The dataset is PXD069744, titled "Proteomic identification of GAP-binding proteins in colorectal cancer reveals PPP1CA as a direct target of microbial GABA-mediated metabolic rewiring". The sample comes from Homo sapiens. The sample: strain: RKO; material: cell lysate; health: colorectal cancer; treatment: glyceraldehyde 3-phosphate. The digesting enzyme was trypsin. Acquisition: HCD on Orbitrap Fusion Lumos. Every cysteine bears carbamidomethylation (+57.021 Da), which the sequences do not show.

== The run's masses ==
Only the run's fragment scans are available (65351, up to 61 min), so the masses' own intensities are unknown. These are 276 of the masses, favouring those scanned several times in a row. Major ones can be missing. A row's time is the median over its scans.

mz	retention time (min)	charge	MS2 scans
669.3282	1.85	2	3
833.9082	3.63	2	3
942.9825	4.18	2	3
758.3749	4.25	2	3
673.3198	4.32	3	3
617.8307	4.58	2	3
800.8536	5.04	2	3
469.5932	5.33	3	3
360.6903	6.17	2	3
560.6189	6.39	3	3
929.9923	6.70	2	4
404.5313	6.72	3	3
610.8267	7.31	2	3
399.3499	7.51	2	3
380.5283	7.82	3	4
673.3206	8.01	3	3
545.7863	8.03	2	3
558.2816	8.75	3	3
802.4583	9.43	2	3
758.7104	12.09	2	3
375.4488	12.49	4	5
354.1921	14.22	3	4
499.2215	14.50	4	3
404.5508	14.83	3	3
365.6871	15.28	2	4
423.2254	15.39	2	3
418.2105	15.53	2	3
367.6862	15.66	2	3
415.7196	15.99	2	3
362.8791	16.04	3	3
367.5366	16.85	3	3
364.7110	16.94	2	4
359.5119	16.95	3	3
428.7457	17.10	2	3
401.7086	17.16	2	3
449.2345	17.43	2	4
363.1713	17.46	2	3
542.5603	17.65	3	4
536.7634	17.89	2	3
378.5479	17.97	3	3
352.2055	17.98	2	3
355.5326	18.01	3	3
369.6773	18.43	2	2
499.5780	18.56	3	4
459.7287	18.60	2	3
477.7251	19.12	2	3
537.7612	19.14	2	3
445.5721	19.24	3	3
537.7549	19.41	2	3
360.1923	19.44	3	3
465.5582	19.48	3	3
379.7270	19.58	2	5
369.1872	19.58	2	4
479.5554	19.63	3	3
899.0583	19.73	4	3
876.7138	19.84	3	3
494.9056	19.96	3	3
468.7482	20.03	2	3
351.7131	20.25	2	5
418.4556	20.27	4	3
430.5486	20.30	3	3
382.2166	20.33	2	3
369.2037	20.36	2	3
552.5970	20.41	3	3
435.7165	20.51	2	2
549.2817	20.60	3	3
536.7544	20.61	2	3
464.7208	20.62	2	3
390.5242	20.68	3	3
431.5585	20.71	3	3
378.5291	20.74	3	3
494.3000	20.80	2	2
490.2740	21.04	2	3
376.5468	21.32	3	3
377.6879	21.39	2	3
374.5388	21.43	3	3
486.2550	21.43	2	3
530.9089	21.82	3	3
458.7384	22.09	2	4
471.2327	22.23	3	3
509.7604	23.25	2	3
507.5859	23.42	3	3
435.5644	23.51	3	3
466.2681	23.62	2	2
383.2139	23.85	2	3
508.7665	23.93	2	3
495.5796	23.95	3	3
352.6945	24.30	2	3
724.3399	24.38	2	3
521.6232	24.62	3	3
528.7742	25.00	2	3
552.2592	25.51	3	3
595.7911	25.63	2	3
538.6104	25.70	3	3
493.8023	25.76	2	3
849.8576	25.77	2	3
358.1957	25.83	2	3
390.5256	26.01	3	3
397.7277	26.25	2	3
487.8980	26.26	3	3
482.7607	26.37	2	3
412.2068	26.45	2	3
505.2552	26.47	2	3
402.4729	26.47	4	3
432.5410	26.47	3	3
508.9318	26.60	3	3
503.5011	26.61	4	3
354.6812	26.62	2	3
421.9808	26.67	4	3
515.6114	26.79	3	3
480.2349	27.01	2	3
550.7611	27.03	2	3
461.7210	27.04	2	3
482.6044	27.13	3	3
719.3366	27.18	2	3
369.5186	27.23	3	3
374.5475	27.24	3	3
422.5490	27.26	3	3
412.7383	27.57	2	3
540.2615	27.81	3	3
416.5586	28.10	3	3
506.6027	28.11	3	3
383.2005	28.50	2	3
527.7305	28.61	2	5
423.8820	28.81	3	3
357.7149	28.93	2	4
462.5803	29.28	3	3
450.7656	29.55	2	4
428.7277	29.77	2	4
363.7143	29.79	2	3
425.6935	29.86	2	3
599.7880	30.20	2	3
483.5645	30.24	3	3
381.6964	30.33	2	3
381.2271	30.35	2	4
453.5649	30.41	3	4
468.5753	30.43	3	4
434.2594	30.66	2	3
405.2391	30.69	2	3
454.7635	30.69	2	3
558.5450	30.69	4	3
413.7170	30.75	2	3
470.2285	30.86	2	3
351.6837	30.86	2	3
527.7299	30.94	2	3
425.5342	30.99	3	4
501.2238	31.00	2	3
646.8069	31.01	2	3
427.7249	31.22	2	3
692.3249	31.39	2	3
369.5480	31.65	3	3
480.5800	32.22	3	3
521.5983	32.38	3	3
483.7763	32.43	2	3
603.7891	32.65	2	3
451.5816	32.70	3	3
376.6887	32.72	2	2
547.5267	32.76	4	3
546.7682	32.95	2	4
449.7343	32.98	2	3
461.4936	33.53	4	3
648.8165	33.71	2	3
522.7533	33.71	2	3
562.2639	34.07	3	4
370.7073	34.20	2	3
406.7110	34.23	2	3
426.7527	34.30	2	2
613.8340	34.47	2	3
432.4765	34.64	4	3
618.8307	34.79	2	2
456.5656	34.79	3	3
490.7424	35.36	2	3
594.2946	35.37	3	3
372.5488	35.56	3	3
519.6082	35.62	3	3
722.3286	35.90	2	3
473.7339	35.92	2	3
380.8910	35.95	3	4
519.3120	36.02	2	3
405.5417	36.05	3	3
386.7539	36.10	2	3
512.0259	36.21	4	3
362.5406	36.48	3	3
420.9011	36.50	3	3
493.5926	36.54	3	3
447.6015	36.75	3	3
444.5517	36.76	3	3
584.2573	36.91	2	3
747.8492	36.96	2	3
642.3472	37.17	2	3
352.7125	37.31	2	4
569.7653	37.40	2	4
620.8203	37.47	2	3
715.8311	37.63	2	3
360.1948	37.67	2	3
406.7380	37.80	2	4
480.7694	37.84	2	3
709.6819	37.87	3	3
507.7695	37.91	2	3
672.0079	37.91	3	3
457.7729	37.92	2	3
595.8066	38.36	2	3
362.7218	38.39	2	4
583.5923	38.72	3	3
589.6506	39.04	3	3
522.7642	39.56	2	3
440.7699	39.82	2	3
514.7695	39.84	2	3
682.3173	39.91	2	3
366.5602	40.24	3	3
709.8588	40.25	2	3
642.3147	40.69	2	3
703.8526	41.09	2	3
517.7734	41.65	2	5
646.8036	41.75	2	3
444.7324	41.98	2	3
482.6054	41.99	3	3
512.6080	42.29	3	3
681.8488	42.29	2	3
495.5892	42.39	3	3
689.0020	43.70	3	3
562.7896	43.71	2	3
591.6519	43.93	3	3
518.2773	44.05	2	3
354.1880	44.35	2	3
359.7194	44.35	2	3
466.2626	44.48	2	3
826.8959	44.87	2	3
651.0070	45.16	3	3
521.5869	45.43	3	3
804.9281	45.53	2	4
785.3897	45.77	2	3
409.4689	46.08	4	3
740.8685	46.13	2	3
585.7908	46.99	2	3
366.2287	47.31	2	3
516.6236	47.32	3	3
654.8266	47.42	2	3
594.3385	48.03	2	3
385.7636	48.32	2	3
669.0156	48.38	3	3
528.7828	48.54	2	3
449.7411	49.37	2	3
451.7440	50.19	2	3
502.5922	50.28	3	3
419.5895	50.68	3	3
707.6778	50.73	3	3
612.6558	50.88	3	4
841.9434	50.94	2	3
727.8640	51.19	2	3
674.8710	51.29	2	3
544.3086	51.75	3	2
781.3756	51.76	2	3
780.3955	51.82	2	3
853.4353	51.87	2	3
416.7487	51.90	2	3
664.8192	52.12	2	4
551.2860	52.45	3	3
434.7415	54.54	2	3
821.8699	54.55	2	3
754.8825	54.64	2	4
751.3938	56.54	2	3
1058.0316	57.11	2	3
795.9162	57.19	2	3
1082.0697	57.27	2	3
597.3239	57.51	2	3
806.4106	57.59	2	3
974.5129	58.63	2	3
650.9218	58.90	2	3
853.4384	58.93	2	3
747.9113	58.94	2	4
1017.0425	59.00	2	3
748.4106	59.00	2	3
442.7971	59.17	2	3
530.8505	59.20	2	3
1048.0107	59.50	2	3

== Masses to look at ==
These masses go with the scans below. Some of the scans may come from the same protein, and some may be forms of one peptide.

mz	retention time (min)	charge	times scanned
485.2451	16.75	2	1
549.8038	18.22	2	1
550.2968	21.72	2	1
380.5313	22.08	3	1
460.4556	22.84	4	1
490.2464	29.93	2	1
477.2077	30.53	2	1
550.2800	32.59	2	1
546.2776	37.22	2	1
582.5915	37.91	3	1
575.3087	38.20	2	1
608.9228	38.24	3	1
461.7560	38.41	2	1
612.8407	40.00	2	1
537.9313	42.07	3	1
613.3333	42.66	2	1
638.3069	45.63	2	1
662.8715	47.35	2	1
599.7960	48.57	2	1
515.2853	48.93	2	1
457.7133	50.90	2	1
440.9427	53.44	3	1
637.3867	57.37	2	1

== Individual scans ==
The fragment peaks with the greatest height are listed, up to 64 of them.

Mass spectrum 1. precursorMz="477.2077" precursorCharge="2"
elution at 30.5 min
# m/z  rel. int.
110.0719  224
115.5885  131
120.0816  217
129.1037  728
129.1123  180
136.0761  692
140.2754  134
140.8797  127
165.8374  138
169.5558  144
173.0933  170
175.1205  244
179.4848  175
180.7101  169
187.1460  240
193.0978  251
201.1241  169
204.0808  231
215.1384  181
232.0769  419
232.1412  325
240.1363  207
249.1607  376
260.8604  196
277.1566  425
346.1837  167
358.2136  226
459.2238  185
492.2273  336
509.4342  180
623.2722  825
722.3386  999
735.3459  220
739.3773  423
Candidates, best first:
1) ACVMMQ(deam)GR: high
Protein: Purine nucleoside phosphorylase (PNP, P00491)
Ion assignments: {"y1": 175.12, "y2": 232.14, "y4": 492.23, "y5": 623.27, "y6": 722.34, "b2": 232.08, "a2": 204.08}

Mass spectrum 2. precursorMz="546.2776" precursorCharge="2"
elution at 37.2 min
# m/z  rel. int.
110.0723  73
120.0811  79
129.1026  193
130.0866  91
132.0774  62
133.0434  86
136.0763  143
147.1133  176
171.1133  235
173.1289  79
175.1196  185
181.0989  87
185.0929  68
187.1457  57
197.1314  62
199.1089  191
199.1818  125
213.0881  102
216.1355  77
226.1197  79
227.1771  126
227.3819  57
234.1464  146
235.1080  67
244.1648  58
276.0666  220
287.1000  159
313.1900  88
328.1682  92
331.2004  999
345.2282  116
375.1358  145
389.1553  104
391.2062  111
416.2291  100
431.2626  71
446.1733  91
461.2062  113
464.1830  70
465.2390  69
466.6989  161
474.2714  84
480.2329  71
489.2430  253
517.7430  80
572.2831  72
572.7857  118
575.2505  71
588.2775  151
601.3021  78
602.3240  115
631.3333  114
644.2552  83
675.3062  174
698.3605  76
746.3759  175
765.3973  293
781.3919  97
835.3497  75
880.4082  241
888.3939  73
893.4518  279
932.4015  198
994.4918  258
Candidates, best first:
1) PTFDNSVPSK: high
Protein: DnaJ homolog subfamily C member 2 (DNAJC2, Q99543)
Ion assignments: {"y1": 147.11, "y2": 234.15, "y3": 331.20, "y7": 746.38, "y9": 994.49, "b2": 199.11, "b4": 461.21, "b5": 575.25, "y1-H2O": 129.10, "y1-NH3": 130.09, "y2-H2O": 216.14, "y3-H2O": 313.19, "b2-H2O": 181.10, "b3-H2O": 328.17, "a2": 171.11, "int(FDNS)": 464.18, "imm F": 120.08}

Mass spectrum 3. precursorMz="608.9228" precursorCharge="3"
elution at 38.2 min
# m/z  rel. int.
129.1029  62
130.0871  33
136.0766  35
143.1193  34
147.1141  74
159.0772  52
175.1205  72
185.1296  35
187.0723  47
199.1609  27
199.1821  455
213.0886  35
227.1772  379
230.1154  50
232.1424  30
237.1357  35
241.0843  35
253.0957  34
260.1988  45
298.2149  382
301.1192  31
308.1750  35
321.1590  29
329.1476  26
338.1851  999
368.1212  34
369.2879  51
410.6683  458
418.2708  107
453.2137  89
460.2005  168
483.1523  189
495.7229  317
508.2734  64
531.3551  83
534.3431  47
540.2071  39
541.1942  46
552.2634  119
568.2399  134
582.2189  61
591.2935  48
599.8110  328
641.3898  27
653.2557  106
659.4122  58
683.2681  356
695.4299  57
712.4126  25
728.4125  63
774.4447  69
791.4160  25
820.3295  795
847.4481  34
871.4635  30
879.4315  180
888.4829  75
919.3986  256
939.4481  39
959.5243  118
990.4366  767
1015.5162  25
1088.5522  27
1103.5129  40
Candidates, best first: no reliable match

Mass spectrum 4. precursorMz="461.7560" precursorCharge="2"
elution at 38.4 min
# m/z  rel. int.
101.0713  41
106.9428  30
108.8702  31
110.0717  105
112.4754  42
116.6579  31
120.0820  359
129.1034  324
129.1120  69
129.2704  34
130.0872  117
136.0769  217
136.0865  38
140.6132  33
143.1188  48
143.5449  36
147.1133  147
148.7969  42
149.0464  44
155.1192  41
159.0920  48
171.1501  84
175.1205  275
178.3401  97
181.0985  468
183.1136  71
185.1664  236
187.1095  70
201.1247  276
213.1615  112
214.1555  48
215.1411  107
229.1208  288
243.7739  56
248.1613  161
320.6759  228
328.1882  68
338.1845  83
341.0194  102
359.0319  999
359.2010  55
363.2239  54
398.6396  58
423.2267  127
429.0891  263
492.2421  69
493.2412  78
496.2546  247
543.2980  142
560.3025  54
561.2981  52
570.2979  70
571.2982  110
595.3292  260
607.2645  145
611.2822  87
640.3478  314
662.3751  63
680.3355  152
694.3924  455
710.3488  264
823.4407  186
Candidates, best first:
1) VQ(deam)VVGTYR: high
Protein: DNA replication licensing factor MCM3 (MCM3, P25205)
Ion assignments: {"y1": 175.12, "y2": 338.18, "y4": 496.25, "y5": 595.33, "y6": 694.39, "y7": 823.44, "b2": 229.12, "b3": 328.19, "a2": 201.12, "imm Y": 136.08}

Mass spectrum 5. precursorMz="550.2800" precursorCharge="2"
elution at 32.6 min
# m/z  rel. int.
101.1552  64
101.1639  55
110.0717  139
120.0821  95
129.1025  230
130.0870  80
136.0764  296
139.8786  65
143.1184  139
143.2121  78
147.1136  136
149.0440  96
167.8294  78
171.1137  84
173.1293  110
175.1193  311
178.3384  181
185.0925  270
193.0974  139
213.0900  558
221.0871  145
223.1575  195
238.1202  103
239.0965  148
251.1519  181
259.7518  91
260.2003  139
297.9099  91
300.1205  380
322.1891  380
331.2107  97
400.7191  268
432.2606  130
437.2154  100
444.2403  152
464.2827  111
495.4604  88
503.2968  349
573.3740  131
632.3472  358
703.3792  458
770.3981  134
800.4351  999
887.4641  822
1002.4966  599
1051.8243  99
Candidates, best first:
1) PDSPAEASGLR: high
Protein: Na(+)/H(+) exchange regulatory cofactor NHE-RF1 (NHERF1, O14745)
Ion assignments: {"y1": 175.12, "y4": 432.26, "y5": 503.30, "y6": 632.35, "y7": 703.38, "y8": 800.44, "y8^2+": 400.72, "y9": 887.46, "y9^2+": 444.24, "y10": 1002.50, "b2": 213.09, "b3": 300.12, "a2": 185.09, "int(GL-CO)": 143.12, "int(GL)": 171.11}

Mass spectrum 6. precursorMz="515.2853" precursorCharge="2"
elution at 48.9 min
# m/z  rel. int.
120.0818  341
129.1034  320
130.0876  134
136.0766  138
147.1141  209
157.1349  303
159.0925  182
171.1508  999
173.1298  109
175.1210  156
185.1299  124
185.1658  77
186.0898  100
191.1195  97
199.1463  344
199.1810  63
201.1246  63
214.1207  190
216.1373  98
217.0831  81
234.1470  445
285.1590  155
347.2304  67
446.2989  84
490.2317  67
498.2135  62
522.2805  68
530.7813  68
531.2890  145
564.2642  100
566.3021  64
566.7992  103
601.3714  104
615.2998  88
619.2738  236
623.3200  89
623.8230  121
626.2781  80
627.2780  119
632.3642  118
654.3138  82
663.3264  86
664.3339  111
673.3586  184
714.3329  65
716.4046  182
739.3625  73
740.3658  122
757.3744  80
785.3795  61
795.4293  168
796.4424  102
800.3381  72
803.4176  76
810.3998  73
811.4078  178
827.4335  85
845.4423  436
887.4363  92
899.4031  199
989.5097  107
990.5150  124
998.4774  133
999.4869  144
Candidates, best first:
1) AIEN(deam)ELLAR: medium
Protein: Glutathione synthetase (GSS, P48637), if the peptide is right
Ion assignments: {"y1": 175.12, "y5": 601.37, "y6": 716.40, "y7": 845.44, "b2": 185.13, "y7-H2O": 827.43, "a2": 157.13}

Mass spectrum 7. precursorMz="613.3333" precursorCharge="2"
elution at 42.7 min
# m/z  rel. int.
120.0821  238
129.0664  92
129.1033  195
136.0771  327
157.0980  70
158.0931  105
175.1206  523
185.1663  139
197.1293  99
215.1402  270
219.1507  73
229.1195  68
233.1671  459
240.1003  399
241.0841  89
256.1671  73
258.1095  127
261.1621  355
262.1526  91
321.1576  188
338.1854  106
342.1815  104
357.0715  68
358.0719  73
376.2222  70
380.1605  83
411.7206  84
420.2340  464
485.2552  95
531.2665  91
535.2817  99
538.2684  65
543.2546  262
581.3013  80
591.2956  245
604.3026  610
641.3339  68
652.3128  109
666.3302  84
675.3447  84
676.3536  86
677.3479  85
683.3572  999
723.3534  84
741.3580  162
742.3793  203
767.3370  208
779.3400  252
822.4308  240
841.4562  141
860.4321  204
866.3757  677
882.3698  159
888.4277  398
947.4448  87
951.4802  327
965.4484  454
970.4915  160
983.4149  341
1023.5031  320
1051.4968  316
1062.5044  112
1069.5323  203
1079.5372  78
Candidates, best first:
1) GVVEVTHDLQ(deam)K: low
Protein: Serpin H1 (SERPINH1, P50454), if the peptide is right
Ion assignments: {"y5": 641.33, "y6": 742.38, "y7": 841.46, "y8": 970.49, "y9^2+": 535.28, "b2": 157.10, "b3": 256.17, "b10": 1079.54, "b10-NH3": 1062.50, "b10-H2O^2+": 531.27, "a2": 129.10}

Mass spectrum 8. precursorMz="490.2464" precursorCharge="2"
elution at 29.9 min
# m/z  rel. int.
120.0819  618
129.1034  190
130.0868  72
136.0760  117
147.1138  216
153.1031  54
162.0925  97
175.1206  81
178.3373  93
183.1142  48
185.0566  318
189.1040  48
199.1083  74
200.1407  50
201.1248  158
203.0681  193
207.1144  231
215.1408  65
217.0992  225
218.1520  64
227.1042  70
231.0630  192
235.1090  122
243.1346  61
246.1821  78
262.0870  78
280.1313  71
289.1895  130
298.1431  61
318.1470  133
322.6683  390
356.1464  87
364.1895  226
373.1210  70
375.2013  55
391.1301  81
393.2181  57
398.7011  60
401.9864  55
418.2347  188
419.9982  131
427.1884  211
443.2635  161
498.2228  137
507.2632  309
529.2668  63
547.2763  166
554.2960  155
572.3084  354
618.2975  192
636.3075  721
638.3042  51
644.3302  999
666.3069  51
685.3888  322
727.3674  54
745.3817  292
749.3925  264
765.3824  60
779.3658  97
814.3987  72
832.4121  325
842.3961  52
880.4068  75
Candidates, best first:
1) FSTPEQ(deam)AAK: high
Protein: Heterogeneous nuclear ribonucleoprotein L (HNRNPL, P14866)
Ion assignments: {"y1": 147.11, "y2": 218.15, "y3": 289.19, "y4": 418.23, "y5": 547.28, "y6": 644.33, "y6^2+": 322.67, "y7": 745.38, "y8": 832.41, "b2": 235.11, "y1-H2O": 129.10, "y1-NH3": 130.09, "y2-H2O": 200.14, "y2-NH3": 201.12, "y5-H2O": 529.27, "y7-H2O": 727.37, "y7-H2O^2+": 364.19, "y8-H2O": 814.40, "b2-H2O": 217.10, "b3-H2O": 318.15, "a2": 207.11, "int(TP)": 199.11, "int(PE)": 227.10, "int(PEQ(deam))": 356.15, "int(PEQ(deam)A)": 427.19, "int(PEQ(deam)AA)": 498.22, "imm F": 120.08}

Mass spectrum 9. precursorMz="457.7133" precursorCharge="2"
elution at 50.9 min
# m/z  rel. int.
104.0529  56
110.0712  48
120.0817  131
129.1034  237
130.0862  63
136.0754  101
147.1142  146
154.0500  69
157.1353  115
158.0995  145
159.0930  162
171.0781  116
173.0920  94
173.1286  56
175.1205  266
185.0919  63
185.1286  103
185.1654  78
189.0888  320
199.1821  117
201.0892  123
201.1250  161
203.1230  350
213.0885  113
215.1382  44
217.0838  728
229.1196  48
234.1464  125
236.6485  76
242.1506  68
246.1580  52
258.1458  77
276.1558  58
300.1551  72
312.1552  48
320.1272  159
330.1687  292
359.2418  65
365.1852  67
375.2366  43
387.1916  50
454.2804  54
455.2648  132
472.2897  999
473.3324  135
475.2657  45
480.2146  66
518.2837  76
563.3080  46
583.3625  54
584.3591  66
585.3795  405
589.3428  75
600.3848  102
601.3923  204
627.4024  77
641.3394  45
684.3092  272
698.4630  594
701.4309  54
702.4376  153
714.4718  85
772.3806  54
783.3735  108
Candidates, best first:
1) MVGFDMSK: fairly high
Protein: Sterol carrier protein 2 (SCP2, P22307)
Ion assignments: {"y1": 147.11, "y2": 234.15, "y3": 365.19, "y4": 480.21, "y6": 684.31, "y7": 783.37, "y1-H2O": 129.10, "y1-NH3": 130.09, "a2": 203.12, "imm M": 104.05, "imm F": 120.08}

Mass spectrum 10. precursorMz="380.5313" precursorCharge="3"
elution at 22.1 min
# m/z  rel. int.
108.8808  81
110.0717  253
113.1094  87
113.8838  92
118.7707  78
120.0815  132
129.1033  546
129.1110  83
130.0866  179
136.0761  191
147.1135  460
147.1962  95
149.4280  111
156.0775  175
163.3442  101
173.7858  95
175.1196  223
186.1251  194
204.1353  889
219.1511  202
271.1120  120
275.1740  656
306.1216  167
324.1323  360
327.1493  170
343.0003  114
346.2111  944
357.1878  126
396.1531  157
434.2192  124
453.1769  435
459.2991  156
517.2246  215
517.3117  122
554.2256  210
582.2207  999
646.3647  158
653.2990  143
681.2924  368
Candidates, best first:
1) AN(deam)HEEVLAAGK: fairly high
Protein: Purine nucleoside phosphorylase (PNP, P00491)
Ion assignments: {"y1": 147.11, "y2": 204.14, "y3": 275.17, "y4": 346.21, "y5": 459.30, "b3": 324.13, "b4": 453.18, "b5": 582.22, "b6": 681.29, "y1-H2O": 129.10, "y1-NH3": 130.09, "y2-H2O": 186.13, "b3-H2O": 306.12, "a5": 554.23, "a6": 653.30, "int(HEE)": 396.15, "imm H": 110.07}

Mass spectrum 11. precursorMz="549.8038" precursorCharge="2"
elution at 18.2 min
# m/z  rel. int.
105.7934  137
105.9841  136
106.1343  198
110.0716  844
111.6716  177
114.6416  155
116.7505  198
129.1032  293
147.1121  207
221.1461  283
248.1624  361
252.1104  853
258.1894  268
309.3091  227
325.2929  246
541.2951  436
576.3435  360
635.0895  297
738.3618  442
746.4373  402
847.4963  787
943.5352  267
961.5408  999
Candidates, best first:
1) HNTAVSQLTK: high
Protein: Structural maintenance of chromosomes protein 4 (SMC4, Q9NTJ3)
Ion assignments: {"y1": 147.11, "y2": 248.16, "y5": 576.34, "y7": 746.44, "y8": 847.50, "y9": 961.54, "b2": 252.11, "b7": 738.36, "y1-H2O": 129.10, "y9-H2O": 943.54, "precursor-NH3^2+": 541.30, "imm H": 110.07}

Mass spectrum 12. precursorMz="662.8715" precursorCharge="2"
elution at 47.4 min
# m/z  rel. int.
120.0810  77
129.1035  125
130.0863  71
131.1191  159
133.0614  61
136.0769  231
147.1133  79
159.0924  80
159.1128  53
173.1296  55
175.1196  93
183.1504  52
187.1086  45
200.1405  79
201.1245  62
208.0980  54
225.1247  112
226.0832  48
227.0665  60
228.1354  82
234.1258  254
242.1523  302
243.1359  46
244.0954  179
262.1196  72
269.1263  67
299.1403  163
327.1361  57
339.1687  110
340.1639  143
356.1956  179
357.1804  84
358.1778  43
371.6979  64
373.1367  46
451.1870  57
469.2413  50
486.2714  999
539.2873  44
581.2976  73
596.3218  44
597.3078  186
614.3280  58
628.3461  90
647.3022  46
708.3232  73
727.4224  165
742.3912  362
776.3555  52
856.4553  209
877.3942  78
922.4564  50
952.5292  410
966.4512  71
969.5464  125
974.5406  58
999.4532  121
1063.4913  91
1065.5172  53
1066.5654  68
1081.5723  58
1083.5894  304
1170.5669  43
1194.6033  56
Candidates, best first:
1) LQNLQ(deam)LQPGNAK: high
Protein: Sterol carrier protein 2 (SCP2, P22307)
Ion assignments: {"y1": 147.11, "y5": 486.27, "y6": 614.33, "y7": 727.42, "y8": 856.46, "y9": 969.55, "y10": 1083.59, "b2": 242.15, "b3": 356.20, "y1-H2O": 129.10, "y1-NH3": 130.09, "y2-H2O": 200.14, "y2-NH3": 201.12, "y5-NH3": 469.24, "y6-NH3": 597.31, "y10-NH3": 1066.57, "b2-NH3": 225.12, "b3-NH3": 339.17, "b5-NH3": 581.30, "int(NL)": 228.14, "int(LQ(deam))": 243.14, "int(PGN)": 269.13, "int(PGNA)": 340.16, "int(NLQ(deam))": 357.18}

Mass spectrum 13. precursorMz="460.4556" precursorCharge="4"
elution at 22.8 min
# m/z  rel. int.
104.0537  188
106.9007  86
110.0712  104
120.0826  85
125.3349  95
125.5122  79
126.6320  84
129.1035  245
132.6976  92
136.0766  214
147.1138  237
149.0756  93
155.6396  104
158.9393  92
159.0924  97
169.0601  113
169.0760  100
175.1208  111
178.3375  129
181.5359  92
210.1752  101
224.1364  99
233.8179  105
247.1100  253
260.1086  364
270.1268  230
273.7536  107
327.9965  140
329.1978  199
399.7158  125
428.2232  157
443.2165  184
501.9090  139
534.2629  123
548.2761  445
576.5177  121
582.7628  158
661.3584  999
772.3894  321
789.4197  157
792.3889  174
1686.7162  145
Candidates, best first: none found

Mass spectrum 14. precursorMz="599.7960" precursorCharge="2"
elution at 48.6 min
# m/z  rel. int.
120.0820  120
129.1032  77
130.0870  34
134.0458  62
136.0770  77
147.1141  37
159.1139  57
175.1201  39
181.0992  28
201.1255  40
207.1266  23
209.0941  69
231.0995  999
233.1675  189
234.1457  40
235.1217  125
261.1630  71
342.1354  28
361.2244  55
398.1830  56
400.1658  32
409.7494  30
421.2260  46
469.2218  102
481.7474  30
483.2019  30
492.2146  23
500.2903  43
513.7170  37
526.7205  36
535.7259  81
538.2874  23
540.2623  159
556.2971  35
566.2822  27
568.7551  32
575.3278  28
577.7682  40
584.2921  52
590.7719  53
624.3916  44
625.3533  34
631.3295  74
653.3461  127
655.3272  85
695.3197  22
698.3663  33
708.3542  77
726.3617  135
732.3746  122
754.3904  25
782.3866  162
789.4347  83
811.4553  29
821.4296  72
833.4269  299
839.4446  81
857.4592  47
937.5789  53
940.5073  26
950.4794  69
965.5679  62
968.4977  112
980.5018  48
Candidates, best first:
1) SVPHYAAIEPD: high
Protein: NudC domain-containing protein 1 (NUDCD1, Q96RS6)
Ion assignments: {"y1": 134.05, "y2": 231.10, "b4": 421.23, "b5": 584.29, "b6": 655.33, "b7": 726.36, "b8": 839.44, "b9": 968.50, "y3-H2O": 342.14, "b5-H2O": 566.28, "b7-H2O": 708.35, "b8-H2O": 821.43, "b9-H2O": 950.48, "a2": 159.11, "a5": 556.30, "a7": 698.37, "a8": 811.46, "int(PHY)": 398.18, "int(PHYA)": 469.22, "int(PHYAA)": 540.26, "int(PHYAAI)": 653.35, "imm Y": 136.08}

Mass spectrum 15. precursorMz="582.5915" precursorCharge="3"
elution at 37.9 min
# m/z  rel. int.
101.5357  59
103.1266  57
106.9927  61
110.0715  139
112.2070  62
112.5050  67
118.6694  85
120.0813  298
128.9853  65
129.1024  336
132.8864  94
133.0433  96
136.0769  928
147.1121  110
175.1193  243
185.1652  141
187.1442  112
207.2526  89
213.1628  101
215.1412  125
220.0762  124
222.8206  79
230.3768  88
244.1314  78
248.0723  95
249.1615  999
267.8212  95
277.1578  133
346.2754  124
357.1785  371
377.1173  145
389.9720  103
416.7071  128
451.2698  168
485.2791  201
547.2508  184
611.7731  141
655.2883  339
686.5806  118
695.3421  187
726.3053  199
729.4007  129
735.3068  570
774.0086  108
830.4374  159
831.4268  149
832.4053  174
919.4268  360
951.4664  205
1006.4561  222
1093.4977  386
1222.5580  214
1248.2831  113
Candidates, best first:
1) YICSESSSHEDYIR: high
Protein: Biliverdin reductase A (BLVRA, P53004)
Ion assignments: {"y1": 175.12, "y3": 451.27, "y5": 695.34, "y6": 832.41, "y6^2+": 416.71, "y7": 919.43, "y8": 1006.46, "y9": 1093.50, "y9^2+": 547.25, "y10": 1222.56, "y10^2+": 611.77, "y11^2+": 655.29, "y12^2+": 735.31, "b2": 277.16, "y12-H2O^2+": 726.31, "a2": 249.16, "int(CS-CO)": 220.08, "int(CS)": 248.07, "int(CSE)": 377.12, "imm H": 110.07, "imm C(cam)": 133.04, "imm Y": 136.08}

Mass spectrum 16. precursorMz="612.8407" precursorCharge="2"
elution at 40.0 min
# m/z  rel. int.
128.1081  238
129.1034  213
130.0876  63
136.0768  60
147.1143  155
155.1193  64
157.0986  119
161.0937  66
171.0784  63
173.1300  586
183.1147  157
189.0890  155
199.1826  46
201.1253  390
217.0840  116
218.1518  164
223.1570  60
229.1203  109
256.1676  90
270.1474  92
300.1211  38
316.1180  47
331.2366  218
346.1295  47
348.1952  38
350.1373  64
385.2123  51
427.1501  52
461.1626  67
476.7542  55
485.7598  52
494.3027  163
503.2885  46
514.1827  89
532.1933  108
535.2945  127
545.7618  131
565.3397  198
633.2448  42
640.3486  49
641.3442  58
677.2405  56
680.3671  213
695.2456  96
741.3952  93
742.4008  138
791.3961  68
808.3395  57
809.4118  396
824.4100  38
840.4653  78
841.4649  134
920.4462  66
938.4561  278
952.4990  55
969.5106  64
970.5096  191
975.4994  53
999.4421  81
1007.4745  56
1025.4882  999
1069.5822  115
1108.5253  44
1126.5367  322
Candidates, best first:
1) GVVEVTHDLQK: fairly high
Protein: Serpin H1 (SERPINH1, P50454)
Ion assignments: {"y1": 147.11, "y4": 503.29, "y5": 640.35, "y6": 741.40, "y7": 840.47, "y8": 969.51, "b2": 157.10, "b3": 256.17, "b4": 385.21, "y1-NH3": 130.09, "a2": 129.10}
Probable second peptide in the scan: VTSEEDAYLAK, 2+, precursor 613.31. Ions: b2 201.13, y2 218.15, y3 331.24, y4 494.30, y5 565.34, y6 680.37, y7 809.41, y8 938.46, y9 1025.49, y10 1126.54

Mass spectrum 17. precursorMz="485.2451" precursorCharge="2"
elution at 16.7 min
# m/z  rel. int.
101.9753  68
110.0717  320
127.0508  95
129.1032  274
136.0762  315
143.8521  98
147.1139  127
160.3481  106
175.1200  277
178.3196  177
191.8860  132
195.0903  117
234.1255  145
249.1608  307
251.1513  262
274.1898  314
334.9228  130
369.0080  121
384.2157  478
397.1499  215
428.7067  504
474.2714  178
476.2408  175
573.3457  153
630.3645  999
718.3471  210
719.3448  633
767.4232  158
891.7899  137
Candidates, best first:
1) DSHGVAQ(deam)VR: high
Protein: Small ribosomal subunit protein uS15 (RPS13, P62277)
Ion assignments: {"y1": 175.12, "y2": 274.19, "y4": 474.27, "y5": 573.35, "y6": 630.36, "y7": 767.42, "y7^2+": 384.22, "b4": 397.15, "precursor-H2O^2+": 476.24, "int(HG)": 195.09, "imm H": 110.07}

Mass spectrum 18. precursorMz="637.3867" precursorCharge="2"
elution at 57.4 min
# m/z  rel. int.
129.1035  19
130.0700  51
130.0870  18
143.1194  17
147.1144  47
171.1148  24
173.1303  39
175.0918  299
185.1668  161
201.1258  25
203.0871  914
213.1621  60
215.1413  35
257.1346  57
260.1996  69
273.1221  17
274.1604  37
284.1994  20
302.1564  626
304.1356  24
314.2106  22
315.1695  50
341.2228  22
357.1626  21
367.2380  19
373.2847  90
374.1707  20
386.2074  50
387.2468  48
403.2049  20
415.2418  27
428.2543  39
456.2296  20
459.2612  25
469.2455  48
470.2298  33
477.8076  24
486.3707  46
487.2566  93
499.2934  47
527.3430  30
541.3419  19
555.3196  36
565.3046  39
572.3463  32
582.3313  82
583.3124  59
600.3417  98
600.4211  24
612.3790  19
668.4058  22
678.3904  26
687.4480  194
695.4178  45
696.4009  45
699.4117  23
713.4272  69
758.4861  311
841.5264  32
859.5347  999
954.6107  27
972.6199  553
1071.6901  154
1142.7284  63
Candidates, best first:
1) MATVAELKAVLK: fairly high
Protein: Centrosomal protein 20 (CEP20, Q96NB1)
Ion assignments: {"y1": 147.11, "y2": 260.20, "y10": 1071.69, "y11": 1142.73, "b2": 203.09, "b3": 304.14, "b4": 403.20, "y1-H2O": 129.10, "y1-NH3": 130.09, "y10-H2O^2+": 527.34, "b5-H2O": 456.23, "a2": 175.09, "int(AVL)": 284.20}

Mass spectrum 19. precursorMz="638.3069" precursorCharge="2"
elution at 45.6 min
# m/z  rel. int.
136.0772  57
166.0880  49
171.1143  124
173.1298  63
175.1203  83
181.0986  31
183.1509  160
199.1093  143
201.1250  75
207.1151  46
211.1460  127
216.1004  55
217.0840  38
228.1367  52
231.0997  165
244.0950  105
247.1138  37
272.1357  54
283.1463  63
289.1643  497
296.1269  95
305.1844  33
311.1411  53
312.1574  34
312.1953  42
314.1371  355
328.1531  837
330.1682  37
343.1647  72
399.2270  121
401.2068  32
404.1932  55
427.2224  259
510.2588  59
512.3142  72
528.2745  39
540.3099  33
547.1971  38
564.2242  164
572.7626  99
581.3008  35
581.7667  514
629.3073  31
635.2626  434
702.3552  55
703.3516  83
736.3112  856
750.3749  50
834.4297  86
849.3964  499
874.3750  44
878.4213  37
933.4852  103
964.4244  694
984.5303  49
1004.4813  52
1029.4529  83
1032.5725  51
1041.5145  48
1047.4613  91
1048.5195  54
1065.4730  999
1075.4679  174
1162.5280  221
Candidates, best first:
1) LPTDLTACDNR: high
Protein: NudC domain-containing protein 1 (NUDCD1, Q96RS6)
Ion assignments: {"y1": 175.12, "y2": 289.16, "y3": 404.19, "y4": 564.22, "y5": 635.26, "y6": 736.31, "y7": 849.40, "y8": 964.42, "y9": 1065.47, "y10": 1162.53, "y10^2+": 581.77, "b2": 211.15, "b3": 312.20, "b4": 427.22, "b5": 540.31, "y2-NH3": 272.14, "y4-NH3": 547.20, "y9-H2O": 1047.46, "y10-H2O^2+": 572.76, "a2": 183.15, "a4": 399.23, "a5": 512.31, "precursor-H2O^2+": 629.31, "int(PT-CO)": 171.11, "int(PT-H2O)": 181.10, "int(PT)": 199.11, "int(TD)": 217.08, "int(PTD-H2O)": 296.13, "int(TDL-H2O)": 312.16, "int(PTD)": 314.14, "int(TDL)": 330.17, "int(DLTA)": 401.21, "int(PTDLT)": 528.27}

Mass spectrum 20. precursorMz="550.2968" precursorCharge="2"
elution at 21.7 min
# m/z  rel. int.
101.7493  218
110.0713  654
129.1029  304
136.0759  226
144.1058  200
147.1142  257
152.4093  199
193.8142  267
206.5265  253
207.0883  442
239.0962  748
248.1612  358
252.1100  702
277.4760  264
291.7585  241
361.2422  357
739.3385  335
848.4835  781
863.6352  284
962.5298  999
Against scan 11, the neutral mass is about 0.99 Da heavier. Shared peaks include scan 11's b2, y1 and y2. Shifted by that mass: scan 11's b7 to 739.34, y8 to 848.48, y9 to 962.53.
Candidates, best first:
1) HNTAVSQ(deam)LTK: fairly high
Protein: Structural maintenance of chromosomes protein 4 (SMC4, Q9NTJ3)
Ion assignments: {"y1": 147.11, "y2": 248.16, "y3": 361.24, "y8": 848.48, "y9": 962.53, "b2": 252.11, "b7": 739.34, "y1-H2O": 129.10, "imm H": 110.07}

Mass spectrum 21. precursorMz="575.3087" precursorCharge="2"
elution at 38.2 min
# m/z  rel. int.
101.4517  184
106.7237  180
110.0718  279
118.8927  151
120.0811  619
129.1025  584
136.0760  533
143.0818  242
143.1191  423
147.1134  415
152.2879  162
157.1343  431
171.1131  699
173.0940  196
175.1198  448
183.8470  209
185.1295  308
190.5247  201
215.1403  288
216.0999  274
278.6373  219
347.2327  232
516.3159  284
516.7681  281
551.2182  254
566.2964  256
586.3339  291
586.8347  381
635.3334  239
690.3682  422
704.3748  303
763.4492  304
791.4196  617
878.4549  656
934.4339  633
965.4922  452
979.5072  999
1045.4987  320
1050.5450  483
Candidates, best first:
1) VATSSLDQ(deam)TVK: fairly high
Protein: WD repeat-containing protein 18 (WDR18, Q9BV38)
Ion assignments: {"y1": 147.11, "y3": 347.23, "y6": 704.37, "y7": 791.42, "y8": 878.45, "y9": 979.51, "y10": 1050.55, "b2": 171.11, "y1-H2O": 129.10, "y10-H2O^2+": 516.77, "a2": 143.12, "precursor-H2O^2+": 566.30}

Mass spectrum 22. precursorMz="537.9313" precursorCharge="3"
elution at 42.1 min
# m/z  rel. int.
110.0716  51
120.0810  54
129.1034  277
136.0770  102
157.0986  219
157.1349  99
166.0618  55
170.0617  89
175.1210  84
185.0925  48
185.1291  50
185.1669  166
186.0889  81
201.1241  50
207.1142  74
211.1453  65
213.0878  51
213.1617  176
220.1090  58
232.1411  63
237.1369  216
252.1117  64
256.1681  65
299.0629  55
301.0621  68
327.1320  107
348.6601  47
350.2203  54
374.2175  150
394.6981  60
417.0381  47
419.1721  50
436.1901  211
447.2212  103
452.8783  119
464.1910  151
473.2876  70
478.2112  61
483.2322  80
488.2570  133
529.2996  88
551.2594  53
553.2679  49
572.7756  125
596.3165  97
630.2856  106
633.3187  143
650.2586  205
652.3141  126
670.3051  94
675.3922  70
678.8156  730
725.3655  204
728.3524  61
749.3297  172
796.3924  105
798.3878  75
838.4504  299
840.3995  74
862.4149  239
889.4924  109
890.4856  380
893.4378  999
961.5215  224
Candidates, best first:
1) GVVPDNHPYCVGAAR: high
Protein: 2-hydroxyacyl-CoA lyase 1 (HACL1, Q9UJ83)
Ion assignments: {"y1": 175.12, "y4": 374.22, "y5": 473.29, "y6": 633.32, "y7": 796.39, "y8": 893.44, "y8^2+": 447.22, "y10^2+": 572.78, "y11^2+": 630.29, "y12^2+": 678.82, "y12^3+": 452.88, "y13^2+": 728.35, "b2": 157.10, "b3": 256.17, "y12-NH3^2+": 670.31, "b8-H2O": 798.39, "a2": 129.10, "int(PD-CO)": 185.09, "int(PD)": 213.09, "int(NH)": 252.11, "int(PDN)": 327.13, "int(PDNH)": 464.19, "imm H": 110.07, "imm Y": 136.08}

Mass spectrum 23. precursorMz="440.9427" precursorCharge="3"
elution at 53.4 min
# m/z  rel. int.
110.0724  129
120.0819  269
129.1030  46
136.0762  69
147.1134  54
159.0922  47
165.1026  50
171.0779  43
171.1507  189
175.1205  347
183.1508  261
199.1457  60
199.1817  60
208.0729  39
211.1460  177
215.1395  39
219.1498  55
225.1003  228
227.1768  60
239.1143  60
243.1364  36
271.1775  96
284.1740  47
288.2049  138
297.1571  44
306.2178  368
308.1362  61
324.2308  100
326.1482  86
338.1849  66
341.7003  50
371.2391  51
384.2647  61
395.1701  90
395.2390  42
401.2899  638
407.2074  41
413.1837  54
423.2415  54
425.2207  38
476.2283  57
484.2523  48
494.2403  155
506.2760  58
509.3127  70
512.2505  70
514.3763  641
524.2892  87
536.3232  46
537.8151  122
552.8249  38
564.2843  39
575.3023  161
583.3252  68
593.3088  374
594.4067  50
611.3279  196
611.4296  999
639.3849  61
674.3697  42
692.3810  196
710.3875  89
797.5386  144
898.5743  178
Candidates, best first:
1) VVSHTSVPLLLR: high
Protein: Alpha-N-acetyl-neuraminyl-2,3-beta-galactosyl-1,3-N-acetyl-galactosaminide alpha-2,6-sialyltransferase (ST6GALNAC4, Q9H4F1)
Ion assignments: {"y1": 175.12, "y2": 288.20, "y3": 401.29, "y4": 514.38, "y5": 611.43, "y5^2+": 306.22, "y7": 797.54, "y8": 898.57, "b2": 199.15, "b4": 423.24, "b5": 524.29, "b6": 611.33, "b7": 710.39, "y2-NH3": 271.18, "y3-NH3": 384.26, "y5-NH3": 594.41, "y9-H2O^2+": 509.31, "b5-H2O": 506.28, "b6-H2O": 593.31, "b6-H2O^2+": 297.16, "b7-H2O": 692.38, "a2": 171.15, "a6": 583.33, "int(PL-CO)": 183.15, "int(LL-CO)": 199.18, "int(PL)": 211.15, "int(SH)": 225.10, "int(LL)": 227.18, "int(HT)": 239.11, "int(SHT-H2O)": 308.14, "int(PLL)": 324.23, "int(SHT)": 326.15, "int(SHTS)": 413.18, "int(VSHT)": 425.22, "imm H": 110.07}

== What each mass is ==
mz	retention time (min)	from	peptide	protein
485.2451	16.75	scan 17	DSHGVAQ(deam)VR	RPS13
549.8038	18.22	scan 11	HNTAVSQLTK	SMC4
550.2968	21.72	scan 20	HNTAVSQ(deam)LTK	SMC4
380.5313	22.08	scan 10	AN(deam)HEEVLAAGK	PNP
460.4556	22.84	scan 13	unassigned	-
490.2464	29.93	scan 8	FSTPEQ(deam)AAK	HNRNPL
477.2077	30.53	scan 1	ACVMMQ(deam)GR	PNP
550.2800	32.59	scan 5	PDSPAEASGLR	NHERF1
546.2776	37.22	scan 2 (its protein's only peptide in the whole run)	PTFDNSVPSK	DNAJC2 (rests on one peptide)
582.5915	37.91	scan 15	YICSESSSHEDYIR	BLVRA
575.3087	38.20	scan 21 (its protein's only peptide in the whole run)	VATSSLDQ(deam)TVK	WDR18 (rests on one peptide)
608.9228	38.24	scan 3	unassigned	-
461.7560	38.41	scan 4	VQ(deam)VVGTYR	MCM3
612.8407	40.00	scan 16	GVVEVTHDLQK	SERPINH1
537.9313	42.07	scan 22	GVVPDNHPYCVGAAR	HACL1
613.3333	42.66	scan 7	GVVEVTHDLQ(deam)K (only a guess)	SERPINH1, if the peptide is right
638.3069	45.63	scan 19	LPTDLTACDNR	NUDCD1
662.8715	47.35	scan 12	LQNLQ(deam)LQPGNAK	SCP2
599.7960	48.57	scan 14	SVPHYAAIEPD	NUDCD1
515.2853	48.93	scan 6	AIEN(deam)ELLAR (uncertain)	GSS, if the peptide is right
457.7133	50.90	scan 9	MVGFDMSK	SCP2
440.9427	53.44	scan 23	VVSHTSVPLLLR	ST6GALNAC4
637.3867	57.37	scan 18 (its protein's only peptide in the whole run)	MATVAELKAVLK	CEP20 (rests on one peptide)

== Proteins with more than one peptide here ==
- Scans 1 and 10: 2 peptides of Purine nucleoside phosphorylase (PNP, P00491). These scans cover residues 77-84 and 255-265 of its 289 residues.
- Scans 9 and 12: 2 peptides of Sterol carrier protein 2 (SCP2, P22307). These scans cover residues 275-282 and 535-546 of its 547 residues.
- Scans 14 and 19: 2 peptides of NudC domain-containing protein 1 (NUDCD1, Q96RS6). These scans cover residues 104-114 and 230-240 of its 583 residues.